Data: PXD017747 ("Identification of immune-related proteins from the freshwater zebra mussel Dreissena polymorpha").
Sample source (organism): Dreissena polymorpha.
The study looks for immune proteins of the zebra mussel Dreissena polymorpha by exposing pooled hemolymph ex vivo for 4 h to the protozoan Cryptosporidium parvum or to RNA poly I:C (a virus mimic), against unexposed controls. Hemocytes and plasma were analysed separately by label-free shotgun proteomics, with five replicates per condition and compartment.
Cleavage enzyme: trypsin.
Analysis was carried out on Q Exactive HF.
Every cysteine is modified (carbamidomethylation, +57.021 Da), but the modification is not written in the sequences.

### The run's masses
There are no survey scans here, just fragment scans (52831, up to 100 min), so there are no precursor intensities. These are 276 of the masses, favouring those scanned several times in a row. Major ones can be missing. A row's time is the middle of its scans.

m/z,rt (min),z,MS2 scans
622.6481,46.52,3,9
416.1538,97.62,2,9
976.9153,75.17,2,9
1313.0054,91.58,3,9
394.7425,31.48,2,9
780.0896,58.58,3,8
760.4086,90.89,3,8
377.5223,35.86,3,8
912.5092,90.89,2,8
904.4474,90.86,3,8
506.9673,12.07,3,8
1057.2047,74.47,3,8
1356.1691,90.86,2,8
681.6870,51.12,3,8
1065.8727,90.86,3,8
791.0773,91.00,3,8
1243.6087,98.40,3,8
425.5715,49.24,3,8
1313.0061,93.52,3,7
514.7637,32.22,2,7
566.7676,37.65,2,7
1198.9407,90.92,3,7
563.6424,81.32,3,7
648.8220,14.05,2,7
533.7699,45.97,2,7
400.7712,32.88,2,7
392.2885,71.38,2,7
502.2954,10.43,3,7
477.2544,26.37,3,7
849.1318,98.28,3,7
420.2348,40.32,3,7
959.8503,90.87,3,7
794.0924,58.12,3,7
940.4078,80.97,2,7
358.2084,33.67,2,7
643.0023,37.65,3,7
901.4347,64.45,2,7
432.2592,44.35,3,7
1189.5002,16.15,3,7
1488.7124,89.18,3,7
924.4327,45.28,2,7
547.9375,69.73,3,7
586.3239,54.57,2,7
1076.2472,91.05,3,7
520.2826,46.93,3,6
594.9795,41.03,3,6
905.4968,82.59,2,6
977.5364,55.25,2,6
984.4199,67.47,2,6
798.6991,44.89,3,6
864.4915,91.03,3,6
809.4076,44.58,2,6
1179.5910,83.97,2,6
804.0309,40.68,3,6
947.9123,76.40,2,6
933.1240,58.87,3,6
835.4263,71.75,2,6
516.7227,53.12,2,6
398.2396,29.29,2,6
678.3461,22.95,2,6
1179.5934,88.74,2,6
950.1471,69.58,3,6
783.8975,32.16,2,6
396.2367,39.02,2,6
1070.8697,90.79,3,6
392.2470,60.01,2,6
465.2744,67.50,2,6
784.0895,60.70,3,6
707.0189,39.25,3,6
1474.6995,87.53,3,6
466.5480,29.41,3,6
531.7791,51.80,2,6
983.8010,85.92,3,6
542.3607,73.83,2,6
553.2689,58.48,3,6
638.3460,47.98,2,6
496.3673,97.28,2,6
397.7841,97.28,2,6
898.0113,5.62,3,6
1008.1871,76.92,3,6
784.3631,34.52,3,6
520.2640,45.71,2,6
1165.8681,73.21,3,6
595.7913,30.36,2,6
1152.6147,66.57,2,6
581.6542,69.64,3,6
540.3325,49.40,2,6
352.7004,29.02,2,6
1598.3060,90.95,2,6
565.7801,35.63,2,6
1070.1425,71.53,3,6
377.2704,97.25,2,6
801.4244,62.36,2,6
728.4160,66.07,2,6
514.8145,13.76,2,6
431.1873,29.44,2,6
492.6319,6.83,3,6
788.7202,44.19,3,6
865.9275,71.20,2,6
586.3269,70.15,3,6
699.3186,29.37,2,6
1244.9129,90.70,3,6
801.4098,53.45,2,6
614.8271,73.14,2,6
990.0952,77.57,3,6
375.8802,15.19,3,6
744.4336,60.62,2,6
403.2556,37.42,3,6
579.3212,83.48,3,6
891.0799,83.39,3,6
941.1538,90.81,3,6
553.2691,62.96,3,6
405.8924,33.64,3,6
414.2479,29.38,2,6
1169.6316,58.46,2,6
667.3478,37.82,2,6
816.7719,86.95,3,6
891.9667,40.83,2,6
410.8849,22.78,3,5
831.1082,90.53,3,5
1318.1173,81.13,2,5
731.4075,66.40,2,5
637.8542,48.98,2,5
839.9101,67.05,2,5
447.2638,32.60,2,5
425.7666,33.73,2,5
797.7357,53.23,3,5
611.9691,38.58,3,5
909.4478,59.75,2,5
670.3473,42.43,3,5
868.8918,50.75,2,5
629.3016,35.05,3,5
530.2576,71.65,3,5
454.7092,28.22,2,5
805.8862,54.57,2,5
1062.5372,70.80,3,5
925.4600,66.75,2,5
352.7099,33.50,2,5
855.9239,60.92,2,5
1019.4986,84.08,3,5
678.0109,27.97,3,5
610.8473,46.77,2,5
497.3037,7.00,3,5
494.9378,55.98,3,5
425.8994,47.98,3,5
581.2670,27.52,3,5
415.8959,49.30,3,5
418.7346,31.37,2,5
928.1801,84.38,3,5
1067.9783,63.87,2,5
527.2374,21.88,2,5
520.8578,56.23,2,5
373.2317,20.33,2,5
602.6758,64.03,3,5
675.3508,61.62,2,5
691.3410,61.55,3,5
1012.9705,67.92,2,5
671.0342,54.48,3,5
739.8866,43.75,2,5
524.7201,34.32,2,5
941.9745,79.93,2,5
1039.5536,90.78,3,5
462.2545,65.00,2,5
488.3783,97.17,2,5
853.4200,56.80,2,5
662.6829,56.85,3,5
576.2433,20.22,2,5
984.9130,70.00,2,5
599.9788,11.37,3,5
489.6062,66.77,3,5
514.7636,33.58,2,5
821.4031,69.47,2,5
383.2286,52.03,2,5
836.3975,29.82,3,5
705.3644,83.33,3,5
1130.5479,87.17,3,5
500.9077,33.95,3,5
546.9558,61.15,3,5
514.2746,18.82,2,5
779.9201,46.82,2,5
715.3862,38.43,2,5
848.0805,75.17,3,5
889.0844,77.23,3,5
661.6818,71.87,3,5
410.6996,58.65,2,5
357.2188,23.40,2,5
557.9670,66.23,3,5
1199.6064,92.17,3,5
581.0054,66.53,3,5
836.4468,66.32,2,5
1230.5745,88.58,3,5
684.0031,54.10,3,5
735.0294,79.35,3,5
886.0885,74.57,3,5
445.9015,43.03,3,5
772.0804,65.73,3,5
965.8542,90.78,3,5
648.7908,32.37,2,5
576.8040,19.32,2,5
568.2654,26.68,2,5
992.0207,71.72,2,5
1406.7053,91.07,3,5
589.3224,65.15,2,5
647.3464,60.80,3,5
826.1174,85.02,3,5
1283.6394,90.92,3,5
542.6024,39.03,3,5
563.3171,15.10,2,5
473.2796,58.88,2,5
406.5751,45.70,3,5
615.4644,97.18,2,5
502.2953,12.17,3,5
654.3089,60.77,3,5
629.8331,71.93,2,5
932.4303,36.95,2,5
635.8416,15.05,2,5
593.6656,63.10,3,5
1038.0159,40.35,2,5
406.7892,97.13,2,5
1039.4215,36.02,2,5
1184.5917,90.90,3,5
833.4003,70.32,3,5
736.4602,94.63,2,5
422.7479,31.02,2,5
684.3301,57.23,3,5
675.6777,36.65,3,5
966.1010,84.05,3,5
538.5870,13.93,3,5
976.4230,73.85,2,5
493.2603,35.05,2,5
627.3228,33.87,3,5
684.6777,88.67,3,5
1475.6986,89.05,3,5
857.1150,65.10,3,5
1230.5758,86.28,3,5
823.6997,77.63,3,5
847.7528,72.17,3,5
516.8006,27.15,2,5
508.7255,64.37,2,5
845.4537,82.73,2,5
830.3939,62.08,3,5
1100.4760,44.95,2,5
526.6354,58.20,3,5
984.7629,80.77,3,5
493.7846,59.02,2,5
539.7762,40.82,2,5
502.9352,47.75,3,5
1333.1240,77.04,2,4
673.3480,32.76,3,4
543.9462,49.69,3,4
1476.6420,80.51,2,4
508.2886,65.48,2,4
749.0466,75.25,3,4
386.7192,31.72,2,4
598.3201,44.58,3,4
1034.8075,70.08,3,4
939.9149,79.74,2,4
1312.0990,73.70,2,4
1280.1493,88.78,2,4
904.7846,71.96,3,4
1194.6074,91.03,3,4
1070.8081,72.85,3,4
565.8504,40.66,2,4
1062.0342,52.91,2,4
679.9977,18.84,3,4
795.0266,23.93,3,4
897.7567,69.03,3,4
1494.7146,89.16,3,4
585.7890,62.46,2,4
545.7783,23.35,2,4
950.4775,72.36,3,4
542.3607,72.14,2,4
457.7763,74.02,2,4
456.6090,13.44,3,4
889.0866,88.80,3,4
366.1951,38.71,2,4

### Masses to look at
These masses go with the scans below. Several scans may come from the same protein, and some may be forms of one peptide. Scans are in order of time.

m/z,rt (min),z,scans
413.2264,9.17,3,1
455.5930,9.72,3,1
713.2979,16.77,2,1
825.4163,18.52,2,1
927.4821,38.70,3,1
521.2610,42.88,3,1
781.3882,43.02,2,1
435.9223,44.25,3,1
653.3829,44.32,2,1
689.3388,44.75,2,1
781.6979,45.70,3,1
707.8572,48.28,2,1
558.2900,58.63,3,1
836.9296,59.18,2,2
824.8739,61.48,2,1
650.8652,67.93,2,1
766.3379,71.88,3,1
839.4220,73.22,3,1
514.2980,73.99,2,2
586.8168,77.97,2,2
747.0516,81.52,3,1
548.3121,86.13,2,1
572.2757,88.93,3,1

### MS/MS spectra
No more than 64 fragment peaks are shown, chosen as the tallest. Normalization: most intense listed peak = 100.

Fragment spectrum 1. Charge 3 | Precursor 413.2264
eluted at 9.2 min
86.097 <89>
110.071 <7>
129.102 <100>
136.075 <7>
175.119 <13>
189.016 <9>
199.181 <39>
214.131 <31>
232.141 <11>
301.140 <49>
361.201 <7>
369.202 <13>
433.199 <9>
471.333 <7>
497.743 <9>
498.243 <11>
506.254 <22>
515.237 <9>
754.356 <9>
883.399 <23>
ID: LLKEQQEHGR
Confidence: secure, 99%
Assignments:
immonium L/I 86.097
a2 199.181
y2-18 214.131
y7 883.399
y8^2 506.254
y1 175.119
y3 369.202
y2 232.141
y4 498.243
y7-18^2 433.199
y6 754.356
y8-17^2 497.743
immonium H 110.071

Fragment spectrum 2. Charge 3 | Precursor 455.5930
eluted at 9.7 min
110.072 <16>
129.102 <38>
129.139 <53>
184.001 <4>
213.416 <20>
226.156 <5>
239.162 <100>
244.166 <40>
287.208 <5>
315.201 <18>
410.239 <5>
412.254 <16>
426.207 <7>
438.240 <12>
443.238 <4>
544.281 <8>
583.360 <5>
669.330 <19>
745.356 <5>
ID: RGPDKDLKPNPK
Confidence: probable, 90%
Assignments:
y2 244.166
y1-18 129.102
b6 669.330
y4-17 438.240
b4 426.207
y2-18 226.156
y5 583.360

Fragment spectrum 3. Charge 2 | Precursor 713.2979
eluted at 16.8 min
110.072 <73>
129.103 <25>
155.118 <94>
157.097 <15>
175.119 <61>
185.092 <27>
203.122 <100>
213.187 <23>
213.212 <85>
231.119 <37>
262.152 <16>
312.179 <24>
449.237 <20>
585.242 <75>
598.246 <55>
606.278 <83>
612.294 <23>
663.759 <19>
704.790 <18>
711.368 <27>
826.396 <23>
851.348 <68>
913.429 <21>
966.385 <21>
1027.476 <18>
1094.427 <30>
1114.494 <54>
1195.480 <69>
ID: VMTENHEYCSR
Confidence: secure, 99%
Assignments:
a2 203.122
y4 585.242
immonium H 110.072
y9 1195.480
y6 851.348
y1 175.119
y9^2 598.246
b2 231.119
y8 1094.427
y10^2 663.759
prec-17^2 704.790
y2 262.152

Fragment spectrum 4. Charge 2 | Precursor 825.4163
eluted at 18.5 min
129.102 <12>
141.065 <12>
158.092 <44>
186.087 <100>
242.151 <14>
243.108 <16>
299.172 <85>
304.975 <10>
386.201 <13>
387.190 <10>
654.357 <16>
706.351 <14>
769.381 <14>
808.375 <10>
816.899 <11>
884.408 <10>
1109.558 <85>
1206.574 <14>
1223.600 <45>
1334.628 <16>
ID: NAIQNPKDDHLQEK
Confidence: secure, 99%
Assignments:
b2 186.087
y9 1109.558
b3 299.172
y10 1223.600
a2 158.092
y11-17 1334.628
int QN 243.108
y5 654.357
int IQ 242.151
y10-17 1206.574
y6 769.381
int PKDDHL 706.351
y3-18 386.201
y1-18 129.102
prec-17^2 816.899
y7 884.408
y3-17 387.190

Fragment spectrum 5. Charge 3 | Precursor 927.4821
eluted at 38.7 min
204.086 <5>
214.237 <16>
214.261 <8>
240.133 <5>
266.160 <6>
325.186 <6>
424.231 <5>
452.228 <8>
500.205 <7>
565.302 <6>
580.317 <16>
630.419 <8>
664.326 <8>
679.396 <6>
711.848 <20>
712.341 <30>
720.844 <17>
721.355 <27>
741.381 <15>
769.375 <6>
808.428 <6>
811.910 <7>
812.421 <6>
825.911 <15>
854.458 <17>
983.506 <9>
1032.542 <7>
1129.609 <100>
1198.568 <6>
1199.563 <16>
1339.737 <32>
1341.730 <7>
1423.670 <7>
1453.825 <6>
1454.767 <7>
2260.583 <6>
ID: unassigned

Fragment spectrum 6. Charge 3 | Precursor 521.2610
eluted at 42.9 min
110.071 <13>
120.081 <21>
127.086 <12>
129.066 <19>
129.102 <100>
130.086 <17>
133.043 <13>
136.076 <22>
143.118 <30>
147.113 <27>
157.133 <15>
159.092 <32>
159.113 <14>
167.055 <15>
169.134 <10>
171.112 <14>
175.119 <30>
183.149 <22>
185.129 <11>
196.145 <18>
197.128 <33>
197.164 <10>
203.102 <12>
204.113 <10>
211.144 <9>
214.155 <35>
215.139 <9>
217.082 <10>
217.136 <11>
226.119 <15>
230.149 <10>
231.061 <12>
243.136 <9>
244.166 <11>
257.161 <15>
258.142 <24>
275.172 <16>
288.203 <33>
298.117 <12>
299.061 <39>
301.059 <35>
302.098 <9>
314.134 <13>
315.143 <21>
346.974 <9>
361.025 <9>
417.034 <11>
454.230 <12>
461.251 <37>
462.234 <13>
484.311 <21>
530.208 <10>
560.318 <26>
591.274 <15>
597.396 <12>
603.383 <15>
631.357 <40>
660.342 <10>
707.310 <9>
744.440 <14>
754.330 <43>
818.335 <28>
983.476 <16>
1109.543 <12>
ID: CKPTDSELAVWQK
Confidence: secure, 99%
Assignments:
y1-18 129.102
y5 631.357
y3 461.251
immonium W 159.092
b7 818.335
y1 147.113
y4 560.318
y2-17 258.142
y1-17 130.086
y2 275.172
y2-18 257.161
y6 744.440
a1 133.043
int PTD 314.134
int PTDSE 530.208

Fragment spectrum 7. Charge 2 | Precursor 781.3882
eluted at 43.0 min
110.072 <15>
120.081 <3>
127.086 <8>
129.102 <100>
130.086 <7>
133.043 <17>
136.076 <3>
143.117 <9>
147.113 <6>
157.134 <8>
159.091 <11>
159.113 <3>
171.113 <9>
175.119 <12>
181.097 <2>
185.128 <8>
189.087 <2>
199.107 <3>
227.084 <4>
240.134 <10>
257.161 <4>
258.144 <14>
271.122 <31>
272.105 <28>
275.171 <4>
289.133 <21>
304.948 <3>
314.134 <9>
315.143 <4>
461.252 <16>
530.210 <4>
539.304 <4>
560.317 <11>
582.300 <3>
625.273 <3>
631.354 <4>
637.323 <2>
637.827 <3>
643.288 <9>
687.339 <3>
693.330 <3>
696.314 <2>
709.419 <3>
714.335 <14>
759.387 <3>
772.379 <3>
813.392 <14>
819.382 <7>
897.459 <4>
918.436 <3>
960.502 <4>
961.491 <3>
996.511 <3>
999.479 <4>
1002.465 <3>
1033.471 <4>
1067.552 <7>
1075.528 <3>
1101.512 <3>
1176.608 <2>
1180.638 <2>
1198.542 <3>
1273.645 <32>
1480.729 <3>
Same neutral mass as scan 6, at another charge and at about the same time. The peaks in common include that scan's y1, y2, y3, y4 and y5.
ID: CKPTDSELAVWQK
Confidence: secure, 99%
Assignments:
y1-18 129.102
y11 1273.645
b2-18 271.122
b2-17 272.105
b2 289.133
a1 133.043
y3 461.252
y2-17 258.144
y4 560.317
immonium W 159.091
int PTDSEL 643.288
int AV-28 143.117
int PTD 314.134
int AV 171.113
int LA 185.128
int LA-28 157.134
y1-17 130.086
y1 147.113
y2 275.171
y8 960.502
y5 631.354
int WQ 315.143
y2-18 257.161
int PTDSE 530.210
y9 1075.528
b10 1101.512
int PT 199.107
y11^2 iso1 637.827
b9 1002.465
prec-18^2 772.379
y10 1176.608
int PT-18 181.097
y11^2 637.323

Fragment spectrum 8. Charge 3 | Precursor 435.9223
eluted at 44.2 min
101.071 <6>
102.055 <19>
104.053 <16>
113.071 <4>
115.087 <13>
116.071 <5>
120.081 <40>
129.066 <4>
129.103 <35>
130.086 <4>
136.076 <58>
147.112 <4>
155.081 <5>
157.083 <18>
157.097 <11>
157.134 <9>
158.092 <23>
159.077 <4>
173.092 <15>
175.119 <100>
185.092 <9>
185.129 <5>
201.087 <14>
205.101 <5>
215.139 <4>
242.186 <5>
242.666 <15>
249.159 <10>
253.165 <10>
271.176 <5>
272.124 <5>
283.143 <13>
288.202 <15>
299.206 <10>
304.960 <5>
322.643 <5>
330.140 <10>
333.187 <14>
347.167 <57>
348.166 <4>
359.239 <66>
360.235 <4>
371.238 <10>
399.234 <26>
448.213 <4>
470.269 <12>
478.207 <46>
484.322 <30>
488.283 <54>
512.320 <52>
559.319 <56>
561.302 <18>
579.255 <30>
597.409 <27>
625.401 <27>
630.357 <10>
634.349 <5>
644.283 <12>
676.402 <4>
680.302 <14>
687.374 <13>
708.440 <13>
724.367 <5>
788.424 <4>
ID: LKLYTGAAEAIR
Confidence: secure, 99%
Assignments:
y1 175.119
y3 359.239
immonium Y 136.076
y5 559.319
y4 488.283
y1-17 158.092
immonium E 102.055
y2 288.202
y7 687.374
y4-18 470.269
y6 630.357
int AAE 272.124
b2 242.186
y2-17 271.176
y8 788.424
b6 676.402

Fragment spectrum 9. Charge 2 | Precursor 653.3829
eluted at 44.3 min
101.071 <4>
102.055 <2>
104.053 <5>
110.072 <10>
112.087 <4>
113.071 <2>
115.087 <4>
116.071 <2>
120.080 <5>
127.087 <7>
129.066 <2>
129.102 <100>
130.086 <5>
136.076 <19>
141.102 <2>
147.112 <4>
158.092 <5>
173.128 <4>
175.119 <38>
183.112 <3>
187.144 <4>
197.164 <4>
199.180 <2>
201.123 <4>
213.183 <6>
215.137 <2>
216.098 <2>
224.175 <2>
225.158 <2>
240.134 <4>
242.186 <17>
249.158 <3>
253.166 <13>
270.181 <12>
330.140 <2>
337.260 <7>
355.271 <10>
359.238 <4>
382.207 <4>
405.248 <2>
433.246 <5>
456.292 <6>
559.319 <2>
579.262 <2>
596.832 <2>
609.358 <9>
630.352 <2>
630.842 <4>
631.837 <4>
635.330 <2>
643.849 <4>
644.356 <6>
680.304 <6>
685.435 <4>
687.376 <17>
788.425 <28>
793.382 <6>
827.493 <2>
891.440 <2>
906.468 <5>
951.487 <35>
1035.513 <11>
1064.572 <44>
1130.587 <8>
The same neutral mass as scan 8, in a different charge state and at about the same time. The peaks in common include scan 8's b2, y1, y3, y5, y6, y7 and y8.
ID: LKLYTGAAEAIR
Confidence: secure, 99%
Assignments:
y10 1064.572
y1 175.119
y9 951.487
y8 788.425
immonium Y 136.076
y7 687.376
b2 242.186
b3 355.271
b3-18 337.260
y1-17 158.092
int GA-28 101.071
immonium R-17 112.087
y3 359.238
int GA 129.066
immonium E 102.055
y11^2 596.832
b2-18 224.175
int KLY 405.248
y5 559.319
y6 630.352
b2-17 225.158
Probably co-isolated: LRELLTTMGDR, 2+, precursor 652.85. Ions: y6 680.304, y7 793.382, b7 827.493, y8 906.468, y9 1035.513, b10 1130.587

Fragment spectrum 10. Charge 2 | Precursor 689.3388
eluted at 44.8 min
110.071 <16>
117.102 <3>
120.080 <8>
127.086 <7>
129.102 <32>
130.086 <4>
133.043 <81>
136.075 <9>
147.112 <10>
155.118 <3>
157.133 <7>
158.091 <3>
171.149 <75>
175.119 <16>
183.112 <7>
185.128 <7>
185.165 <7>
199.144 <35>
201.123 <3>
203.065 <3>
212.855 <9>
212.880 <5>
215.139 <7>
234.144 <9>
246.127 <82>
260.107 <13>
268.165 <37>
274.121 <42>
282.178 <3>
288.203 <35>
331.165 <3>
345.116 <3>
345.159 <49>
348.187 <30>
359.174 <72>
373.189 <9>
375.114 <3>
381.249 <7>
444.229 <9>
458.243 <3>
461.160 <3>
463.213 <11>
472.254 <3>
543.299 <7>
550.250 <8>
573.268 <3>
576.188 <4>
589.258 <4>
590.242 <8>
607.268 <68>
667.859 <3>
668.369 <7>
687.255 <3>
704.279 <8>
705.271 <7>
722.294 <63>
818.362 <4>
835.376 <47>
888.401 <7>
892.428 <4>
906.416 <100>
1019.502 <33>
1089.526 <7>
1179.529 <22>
ID: VVCIAIDGSDNSK
Confidence: secure, 99%
Assignments:
y9 906.416
int CI-28 246.127
immonium C(cam) 133.043
a2 171.149
b3 359.174
y6 607.268
y7 722.294
int CIA 345.159
y8 835.376
int CI 274.121
b2 199.144
y10 1019.502
y1-18 129.102
y3 348.187
y11 1179.529
int VC 260.107
y4 463.213
y1 147.112
y2 234.144
int VCI 373.189
int VCIA 444.229
y5 550.250
y7-18 704.279
y6-17 590.242
int IA 185.128
y9-18 888.401
y7-17 705.271
b5 543.299
int IA-28 157.133
y6-18 589.258
y1-17 130.086
int CIAI 458.243
int DGSD 375.114
int SD 203.065
b4 472.254
y3-17 331.165

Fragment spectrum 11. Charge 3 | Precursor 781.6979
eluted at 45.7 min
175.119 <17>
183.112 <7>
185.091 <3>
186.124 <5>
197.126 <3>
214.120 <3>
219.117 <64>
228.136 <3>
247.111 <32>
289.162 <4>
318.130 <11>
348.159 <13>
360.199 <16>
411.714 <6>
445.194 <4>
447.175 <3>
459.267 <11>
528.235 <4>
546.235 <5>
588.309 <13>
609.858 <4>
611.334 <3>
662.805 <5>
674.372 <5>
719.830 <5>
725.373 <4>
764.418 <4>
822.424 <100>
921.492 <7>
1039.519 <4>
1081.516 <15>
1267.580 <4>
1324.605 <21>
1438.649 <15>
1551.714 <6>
ID: M[+15.9949]VTTDVELNGGECVPHEVANR
Confidence: secure, 99%
Assignments:
y7 822.424
a2 219.117
b2 247.111
y12 1324.605
y1 175.119
y3 360.199
y9 1081.516
y13 1438.649
y5 588.309
b3 348.159
int TTD 318.130
y4 459.267
b2-64 183.112
y8 921.492
y14 1551.714
y7^2 411.714
y13^2 719.830
y12^2 662.805
y11 1267.580
y2 289.162
y6 725.373
int TDVE 445.194
int LN 228.136

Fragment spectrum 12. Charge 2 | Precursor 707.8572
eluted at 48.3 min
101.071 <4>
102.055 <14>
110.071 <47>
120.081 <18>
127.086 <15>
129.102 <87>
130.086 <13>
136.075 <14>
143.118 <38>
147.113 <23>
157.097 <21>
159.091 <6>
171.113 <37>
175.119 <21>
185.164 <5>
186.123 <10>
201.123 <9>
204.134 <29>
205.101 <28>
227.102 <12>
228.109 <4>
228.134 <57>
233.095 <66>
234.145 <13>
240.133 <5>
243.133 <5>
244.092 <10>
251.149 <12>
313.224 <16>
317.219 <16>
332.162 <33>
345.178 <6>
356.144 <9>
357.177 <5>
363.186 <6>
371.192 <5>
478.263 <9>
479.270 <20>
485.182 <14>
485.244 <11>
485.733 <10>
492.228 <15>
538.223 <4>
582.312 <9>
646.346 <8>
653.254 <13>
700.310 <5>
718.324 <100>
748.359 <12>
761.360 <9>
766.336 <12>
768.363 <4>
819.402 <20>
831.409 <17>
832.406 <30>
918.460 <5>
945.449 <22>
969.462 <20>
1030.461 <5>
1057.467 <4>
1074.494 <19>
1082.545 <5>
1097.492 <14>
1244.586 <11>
ID: VAGLENLPEEESK
Confidence: secure, 99%
Assignments:
y6 718.324
y1-18 129.102
b3 228.134
a2 143.118
b2 171.113
y1 147.113
y8 945.449
y9 1074.494
y7 831.409
y4 492.228
immonium E 102.055
y1-17 130.086
y2 234.145
y11 1244.586
int PEE 356.144
y3 363.186
y3-18 345.178
int AGLE 371.192
int LEN 357.177
y6-18 700.310
y9-17 1057.467

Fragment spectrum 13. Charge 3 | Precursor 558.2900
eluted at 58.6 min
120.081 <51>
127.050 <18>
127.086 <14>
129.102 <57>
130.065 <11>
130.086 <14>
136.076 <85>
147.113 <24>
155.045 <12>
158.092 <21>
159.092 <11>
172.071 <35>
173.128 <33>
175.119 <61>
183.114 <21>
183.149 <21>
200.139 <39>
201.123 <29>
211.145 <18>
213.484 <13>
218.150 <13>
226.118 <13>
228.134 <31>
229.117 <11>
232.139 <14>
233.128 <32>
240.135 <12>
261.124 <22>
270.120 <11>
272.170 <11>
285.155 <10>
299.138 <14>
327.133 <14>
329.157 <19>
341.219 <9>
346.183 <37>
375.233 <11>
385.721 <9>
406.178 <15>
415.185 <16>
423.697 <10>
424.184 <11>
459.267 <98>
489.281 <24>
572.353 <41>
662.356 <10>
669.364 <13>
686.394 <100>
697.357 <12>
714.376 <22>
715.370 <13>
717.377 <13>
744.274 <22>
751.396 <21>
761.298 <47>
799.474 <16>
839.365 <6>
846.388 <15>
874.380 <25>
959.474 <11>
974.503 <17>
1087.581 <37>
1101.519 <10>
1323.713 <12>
ID: GNGTCRDIINILNGR
Confidence: secure, 99%
Assignments:
y6 686.394
y4 459.267
y1 175.119
b7 761.298
y5 572.353
int IN-28 200.139
y3 346.183
b2 172.071
int IN 228.134
int DI-28 201.123
b8 874.380
y12-17^2 714.376
b7-17 744.274
y13^2 751.396
y1-17 158.092
y3-17 329.157
y7 799.474
a8 846.388
y2 232.139
y6-17 669.364
b2-17 155.045
int DI 229.117
b10 1101.519
int LNG 285.155
int IIN 341.219

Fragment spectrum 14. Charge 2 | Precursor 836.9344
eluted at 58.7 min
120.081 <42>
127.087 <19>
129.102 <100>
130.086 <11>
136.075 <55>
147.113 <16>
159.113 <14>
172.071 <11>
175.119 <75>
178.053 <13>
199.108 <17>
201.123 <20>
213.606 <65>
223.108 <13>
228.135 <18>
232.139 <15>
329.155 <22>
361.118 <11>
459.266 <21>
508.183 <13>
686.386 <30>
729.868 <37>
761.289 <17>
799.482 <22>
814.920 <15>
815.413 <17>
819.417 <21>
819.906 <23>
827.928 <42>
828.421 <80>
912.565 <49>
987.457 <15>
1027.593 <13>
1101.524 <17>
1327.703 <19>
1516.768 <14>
The same neutral mass as scan 13, at another charge and at about the same time. The peaks in common include scan 13's b2, b7, b10, y1, y2, y4, y6 and y7.
ID: GNGTCRDIINILNGR
Confidence: secure, 99%
Assignments:
prec-17^2 828.421
y1 175.119
y8 912.565
prec-18^2 827.928
y6 686.386
y3-17 329.155
y7 799.482
y4 459.266
b12 1327.703
int IN 228.135
b7 761.289
b10 1101.524
y2 232.139
b9 987.457
y9 1027.593
b2 172.071

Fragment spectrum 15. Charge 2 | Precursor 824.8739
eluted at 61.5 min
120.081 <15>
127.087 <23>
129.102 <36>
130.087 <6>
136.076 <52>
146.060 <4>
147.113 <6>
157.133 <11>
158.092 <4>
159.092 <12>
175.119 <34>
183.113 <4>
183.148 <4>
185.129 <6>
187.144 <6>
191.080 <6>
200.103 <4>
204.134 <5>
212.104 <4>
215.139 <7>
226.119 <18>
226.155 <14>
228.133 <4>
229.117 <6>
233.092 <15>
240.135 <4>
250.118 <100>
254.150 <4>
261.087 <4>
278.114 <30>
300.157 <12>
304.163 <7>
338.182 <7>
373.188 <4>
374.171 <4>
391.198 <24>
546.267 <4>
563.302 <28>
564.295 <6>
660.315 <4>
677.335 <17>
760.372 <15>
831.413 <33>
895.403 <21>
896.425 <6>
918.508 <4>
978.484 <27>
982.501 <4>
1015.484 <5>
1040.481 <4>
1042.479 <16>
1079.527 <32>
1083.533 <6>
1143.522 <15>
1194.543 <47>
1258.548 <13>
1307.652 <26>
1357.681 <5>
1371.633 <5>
ID: NYLDTFAM[+15.9949]NPQYR
Confidence: secure, 99%
Assignments:
a2 250.118
immonium Y 136.076
y1 175.119
y7-64 831.413
y9-64 1079.527
b2 278.114
y4 563.302
y8-64 978.484
b3 391.198
y7 895.403
int PQ 226.119
y5 677.335
y8 1042.479
y9 1143.522
y6-64 760.372
immonium F 120.081
y10 1258.548
y2 338.182
int LD 229.117
y11 1371.633
b3-17 374.171
b3-18 373.188
y4-17 546.267
y5-17 660.315
y1-17 158.092
b2-17 261.087
int NP 212.104

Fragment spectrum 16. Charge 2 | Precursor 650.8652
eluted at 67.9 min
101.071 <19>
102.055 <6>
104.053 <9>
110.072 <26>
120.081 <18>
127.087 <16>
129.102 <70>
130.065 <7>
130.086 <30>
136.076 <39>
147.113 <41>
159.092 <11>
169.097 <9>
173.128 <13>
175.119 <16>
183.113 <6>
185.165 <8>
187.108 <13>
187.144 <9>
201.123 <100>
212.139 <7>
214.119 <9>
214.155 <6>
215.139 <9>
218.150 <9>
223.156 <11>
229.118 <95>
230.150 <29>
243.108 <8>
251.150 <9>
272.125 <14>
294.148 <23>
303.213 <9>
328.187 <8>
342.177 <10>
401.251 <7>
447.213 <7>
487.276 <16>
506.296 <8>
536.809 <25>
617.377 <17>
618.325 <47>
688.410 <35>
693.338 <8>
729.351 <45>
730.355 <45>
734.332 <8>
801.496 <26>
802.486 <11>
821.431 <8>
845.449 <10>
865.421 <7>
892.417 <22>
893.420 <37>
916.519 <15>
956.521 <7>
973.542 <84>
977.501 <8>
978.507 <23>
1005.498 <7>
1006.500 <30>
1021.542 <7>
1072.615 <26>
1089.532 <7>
ID: DLVGDLANSIRK
Confidence: secure, 99%
Assignments:
a2 201.123
b2 229.118
y9 973.542
y1-18 129.102
y1 147.113
y6 688.410
y1-17 130.086
y7 801.496
y10 1072.615
y10^2 536.809
y5 617.377
y9^2 487.276
y8 916.519
int VGD 272.125
y2 303.213
b3 328.187
y9-17 956.521
y7^2 401.251

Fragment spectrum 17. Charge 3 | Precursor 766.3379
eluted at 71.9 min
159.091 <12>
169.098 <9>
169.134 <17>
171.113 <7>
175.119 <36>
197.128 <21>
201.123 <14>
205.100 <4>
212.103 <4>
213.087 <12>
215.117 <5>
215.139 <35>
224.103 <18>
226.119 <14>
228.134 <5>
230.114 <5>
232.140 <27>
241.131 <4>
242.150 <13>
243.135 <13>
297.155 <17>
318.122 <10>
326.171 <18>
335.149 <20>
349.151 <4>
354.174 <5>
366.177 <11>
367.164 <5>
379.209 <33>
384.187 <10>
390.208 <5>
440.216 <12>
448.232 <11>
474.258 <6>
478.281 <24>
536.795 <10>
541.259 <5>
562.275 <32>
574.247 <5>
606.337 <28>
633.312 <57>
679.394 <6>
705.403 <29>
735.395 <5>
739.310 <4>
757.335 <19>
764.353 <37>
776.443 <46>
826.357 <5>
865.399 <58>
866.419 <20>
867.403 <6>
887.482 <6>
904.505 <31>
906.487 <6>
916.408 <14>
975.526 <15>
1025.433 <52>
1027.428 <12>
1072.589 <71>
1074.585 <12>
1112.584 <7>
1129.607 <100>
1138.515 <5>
ID: ELPVENTTDCLCTMANICR
Confidence: secure, 99%
Assignments:
y7 865.399
y5 633.312
y8 1025.433
y6 764.353
y1 175.119
a2 215.139
y4 562.275
y2 335.149
b8-18 866.419
int PVE 326.171
b2 243.135
int PVEN 440.216
y3 448.232
y2-17 318.122
b8-17 867.403
y9 1138.515
int PVENT 541.259

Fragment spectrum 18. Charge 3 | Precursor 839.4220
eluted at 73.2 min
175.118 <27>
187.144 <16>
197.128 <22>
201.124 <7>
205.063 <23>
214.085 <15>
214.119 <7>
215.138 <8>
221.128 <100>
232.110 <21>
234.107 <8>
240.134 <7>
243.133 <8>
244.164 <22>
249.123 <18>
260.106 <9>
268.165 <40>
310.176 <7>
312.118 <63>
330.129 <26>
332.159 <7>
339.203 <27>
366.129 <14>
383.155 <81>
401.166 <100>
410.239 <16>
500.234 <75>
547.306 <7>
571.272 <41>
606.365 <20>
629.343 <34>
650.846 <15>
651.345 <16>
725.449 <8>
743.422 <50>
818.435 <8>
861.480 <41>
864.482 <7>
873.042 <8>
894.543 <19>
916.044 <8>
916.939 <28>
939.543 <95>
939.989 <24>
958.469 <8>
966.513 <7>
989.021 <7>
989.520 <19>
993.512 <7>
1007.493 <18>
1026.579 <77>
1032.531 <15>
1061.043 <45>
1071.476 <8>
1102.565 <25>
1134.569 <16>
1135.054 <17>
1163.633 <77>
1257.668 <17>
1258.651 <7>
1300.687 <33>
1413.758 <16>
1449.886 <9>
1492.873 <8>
ID: TFM[+15.9949]GSVSDYVLHHSPVPVLVCR
Confidence: secure, 99%
Assignments:
a2 221.128
y8 939.543
y10 1163.633
y9 1026.579
y6 743.422
y19^2 1061.043
y5-17 629.343
y11 1300.687
y1 175.118
y20-64^2 1102.565
b2 249.123
y12 1413.758
y11^2 iso1 651.345
y20^2 1134.569
y18^2 1032.531
y11^2 650.846
int SDY 366.129
y17^2 989.021
y4 547.306
b3-64 332.159

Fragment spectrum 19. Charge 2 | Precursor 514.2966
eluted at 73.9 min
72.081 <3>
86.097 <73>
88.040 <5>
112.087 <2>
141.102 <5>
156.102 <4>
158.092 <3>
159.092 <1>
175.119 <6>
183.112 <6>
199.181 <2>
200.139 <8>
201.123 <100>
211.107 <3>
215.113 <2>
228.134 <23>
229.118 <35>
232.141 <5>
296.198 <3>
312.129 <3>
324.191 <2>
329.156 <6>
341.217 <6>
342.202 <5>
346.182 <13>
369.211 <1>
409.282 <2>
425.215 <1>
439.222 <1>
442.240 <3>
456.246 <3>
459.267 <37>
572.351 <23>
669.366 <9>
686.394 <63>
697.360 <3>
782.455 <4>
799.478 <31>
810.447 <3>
Compared with scan 13, this peptide measures about 645.27 Da lighter. Shared peaks include scan 13's y1, y2, y3, y4, y5, y6 and y7. Moved by the same mass: that scan's b10 to 456.246 (b4 here).
ID: DIINILNGR
Confidence: secure, 99%
Assignments:
a2 201.123
immonium L/I 86.097
y6 686.394
y4 459.267
b2 229.118
y7 799.478
int IN 228.134
y5 572.351
y3 346.182
y6-17 669.366
int IN-28 200.139
y3-17 329.156
y1 175.119
int IIN 341.217
b3 342.202
y2 232.141
a1 88.040
y7-17 782.455
b4 456.246
b2-18 211.107
y4-17 442.240
y1-17 158.092
y2-17 215.113
immonium R-17 112.087
b3-18 324.191
b4-17 439.222

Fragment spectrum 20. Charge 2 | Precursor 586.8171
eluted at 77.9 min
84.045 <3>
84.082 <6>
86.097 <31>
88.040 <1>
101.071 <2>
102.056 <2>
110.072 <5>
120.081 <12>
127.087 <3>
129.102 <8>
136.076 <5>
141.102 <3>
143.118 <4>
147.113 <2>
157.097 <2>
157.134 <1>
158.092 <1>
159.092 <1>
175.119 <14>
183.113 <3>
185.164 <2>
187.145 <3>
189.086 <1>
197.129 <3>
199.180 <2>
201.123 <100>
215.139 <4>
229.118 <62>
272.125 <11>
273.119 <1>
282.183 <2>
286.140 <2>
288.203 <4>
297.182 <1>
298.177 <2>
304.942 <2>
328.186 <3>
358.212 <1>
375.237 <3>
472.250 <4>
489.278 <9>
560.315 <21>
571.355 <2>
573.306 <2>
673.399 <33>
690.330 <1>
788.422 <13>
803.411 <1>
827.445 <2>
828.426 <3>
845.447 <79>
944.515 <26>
Against scan 16, the neutral mass is about 128.10 Da lighter. The peaks in common include that scan's b2 and b3. Shifted by that mass: scan 16's y2 to 175.119 (y1 here), y5 to 489.278 (y4 here), y6 to 560.315 (y5 here), y7 to 673.399 (y6 here), y8 to 788.422 (y7 here).
ID: DLVGDLANSIR
Confidence: secure, 99%
Assignments:
a2 201.123
y8 845.447
b2 229.118
y6 673.399
immonium L/I 86.097
y9 944.515
y5 560.315
y1 175.119
y7 788.422
int VGD 272.125
y4 489.278
int VG-28 129.102
y2 288.203
y4-17 472.250
b3 328.186
y8-17 828.426
y3 375.237
int VG 157.097
int GDL 286.140
a1 88.040
y3-17 358.212
y1-17 158.092
int ANS 273.119

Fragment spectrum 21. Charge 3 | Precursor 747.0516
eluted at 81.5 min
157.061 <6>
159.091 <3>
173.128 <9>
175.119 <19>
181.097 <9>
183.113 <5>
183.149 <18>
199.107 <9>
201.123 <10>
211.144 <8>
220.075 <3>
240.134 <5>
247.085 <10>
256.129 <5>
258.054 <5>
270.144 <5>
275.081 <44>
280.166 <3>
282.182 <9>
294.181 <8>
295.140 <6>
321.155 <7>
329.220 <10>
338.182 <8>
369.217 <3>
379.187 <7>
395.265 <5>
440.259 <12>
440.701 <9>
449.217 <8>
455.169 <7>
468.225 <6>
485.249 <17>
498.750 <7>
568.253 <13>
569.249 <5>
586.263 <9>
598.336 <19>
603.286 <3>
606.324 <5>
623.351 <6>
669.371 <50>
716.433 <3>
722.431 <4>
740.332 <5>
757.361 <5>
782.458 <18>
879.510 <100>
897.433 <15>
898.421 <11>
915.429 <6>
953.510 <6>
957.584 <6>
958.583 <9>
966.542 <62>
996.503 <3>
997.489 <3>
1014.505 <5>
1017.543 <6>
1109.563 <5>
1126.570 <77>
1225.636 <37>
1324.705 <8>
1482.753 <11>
ID: no reliable match

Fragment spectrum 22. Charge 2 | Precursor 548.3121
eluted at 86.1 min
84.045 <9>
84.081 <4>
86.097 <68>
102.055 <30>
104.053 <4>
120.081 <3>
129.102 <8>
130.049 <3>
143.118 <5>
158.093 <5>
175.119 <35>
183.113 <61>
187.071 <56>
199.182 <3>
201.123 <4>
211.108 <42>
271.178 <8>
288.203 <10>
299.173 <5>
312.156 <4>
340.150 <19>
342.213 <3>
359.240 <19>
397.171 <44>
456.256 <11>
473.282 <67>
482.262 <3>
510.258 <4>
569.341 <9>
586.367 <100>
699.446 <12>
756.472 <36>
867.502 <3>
ID: [-17.0265]-QVEGLLNALR
Confidence: secure, 99%
Assignments:
y5 586.367
immonium L/I 86.097
y4 473.282
a2 183.113
int EG 187.071
b4 397.171
b2 211.108
y7 756.472
y1 175.119
immonium E 102.055
b3 340.150
y3 359.240
y6 699.446
y4-17 456.256
y2 288.203
y5-17 569.341
a1 84.045
y2-17 271.178
int LNA 299.173
y1-17 158.093
b5 510.258
a3 312.156
a5 482.262
y3-17 342.213
y8-18 867.502

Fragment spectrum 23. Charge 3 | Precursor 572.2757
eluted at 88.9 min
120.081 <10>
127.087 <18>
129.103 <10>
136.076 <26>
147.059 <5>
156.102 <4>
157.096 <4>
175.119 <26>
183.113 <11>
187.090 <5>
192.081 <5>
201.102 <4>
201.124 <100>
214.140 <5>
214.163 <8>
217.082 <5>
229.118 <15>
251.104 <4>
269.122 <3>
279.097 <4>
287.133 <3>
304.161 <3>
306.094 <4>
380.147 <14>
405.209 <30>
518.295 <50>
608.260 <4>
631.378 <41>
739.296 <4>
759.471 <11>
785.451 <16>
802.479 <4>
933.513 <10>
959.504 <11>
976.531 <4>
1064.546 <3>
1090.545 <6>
ID: no reliable match

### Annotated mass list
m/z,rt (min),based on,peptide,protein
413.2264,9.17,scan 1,LLKEQQEHGR,CYRIA/CYRIB Rac1 binding domain-containing protein (A0A9D3Y9B9)
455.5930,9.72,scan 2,RGPDKDLKPNPK,Uncharacterized protein (A0A9D4LA25)
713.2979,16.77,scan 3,VMTENHEYCSR,CYRIA/CYRIB Rac1 binding domain-containing protein (A0A9D3Y9B9)
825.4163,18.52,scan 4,NAIQNPKDDHLQEK,CYRIA/CYRIB Rac1 binding domain-containing protein (A0A9D3Y9B9)
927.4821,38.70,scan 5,no label,-
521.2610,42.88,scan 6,CKPTDSELAVWQK,CYRIA/CYRIB Rac1 binding domain-containing protein (A0A9D3Y9B9)
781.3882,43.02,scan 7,CKPTDSELAVWQK,CYRIA/CYRIB Rac1 binding domain-containing protein (A0A9D3Y9B9)
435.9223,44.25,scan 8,LKLYTGAAEAIR,CYRIA/CYRIB Rac1 binding domain-containing protein (A0A9D3Y9B9)
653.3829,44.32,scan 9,LKLYTGAAEAIR,CYRIA/CYRIB Rac1 binding domain-containing protein (A0A9D3Y9B9)
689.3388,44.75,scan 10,VVCIAIDGSDNSK,UspA domain-containing protein (A0A9D4S5V4)
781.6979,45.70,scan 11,M[+15.9949]VTTDVELNGGECVPHEVANR,CYRIA/CYRIB Rac1 binding domain-containing protein (A0A9D3Y9B9)
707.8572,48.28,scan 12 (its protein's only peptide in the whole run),VAGLENLPEEESK,NADH dehydrogenase [ubiquinone] 1 alpha subcomplex subunit 1 (A0A9D4JFU0) (rests on one peptide)
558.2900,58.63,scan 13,GNGTCRDIINILNGR,Uncharacterized protein (A0A9D4ME16)
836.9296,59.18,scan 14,GNGTCRDIINILNGR,Uncharacterized protein (A0A9D4ME16)
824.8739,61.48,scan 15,NYLDTFAM[+15.9949]NPQYR,Calpain catalytic domain-containing protein (A0A9D4LEW5)
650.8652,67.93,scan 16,DLVGDLANSIRK,alpha-L-fucosidase (A0A9D4MPY1)
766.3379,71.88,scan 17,ELPVENTTDCLCTMANICR,CYRIA/CYRIB Rac1 binding domain-containing protein (A0A9D3Y9B9)
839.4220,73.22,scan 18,TFM[+15.9949]GSVSDYVLHHSPVPVLVCR,UspA domain-containing protein (A0A9D4S5V4)
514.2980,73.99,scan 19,DIINILNGR,Uncharacterized protein (A0A9D4ME16)
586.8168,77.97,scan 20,DLVGDLANSIR,alpha-L-fucosidase (A0A9D4MPY1)
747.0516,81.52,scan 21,no label,-
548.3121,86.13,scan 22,[-17.0265]-QVEGLLNALR,CYRIA/CYRIB Rac1 binding domain-containing protein (A0A9D3Y9B9)
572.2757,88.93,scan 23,no label,-

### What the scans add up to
- Scans 1, 3, 4, 6, 7, 8, 9, 11, 17 and 22: 8 peptides of CYRIA/CYRIB Rac1 binding domain-containing protein (DPMN_083434, A0A9D3Y9B9). These scans cover residues 28-40, 55-80, 170-190, 218-247 and 291-310 of its 330 residues.
- Scans 10 and 18: 2 peptides of UspA domain-containing protein (DPMN_016795, A0A9D4S5V4). These scans cover residues 11-23 and 137-158 of its 165 residues.
- Scans 13, 14 and 19: 2 peptides of Uncharacterized protein (DPMN_037781, A0A9D4ME16). These scans cover residues 99-113 of its 133 residues.
- Scans 16 and 20: 2 peptides of alpha-L-fucosidase (DPMN_005268, A0A9D4MPY1). These scans cover residues 135-146 of its 302 residues.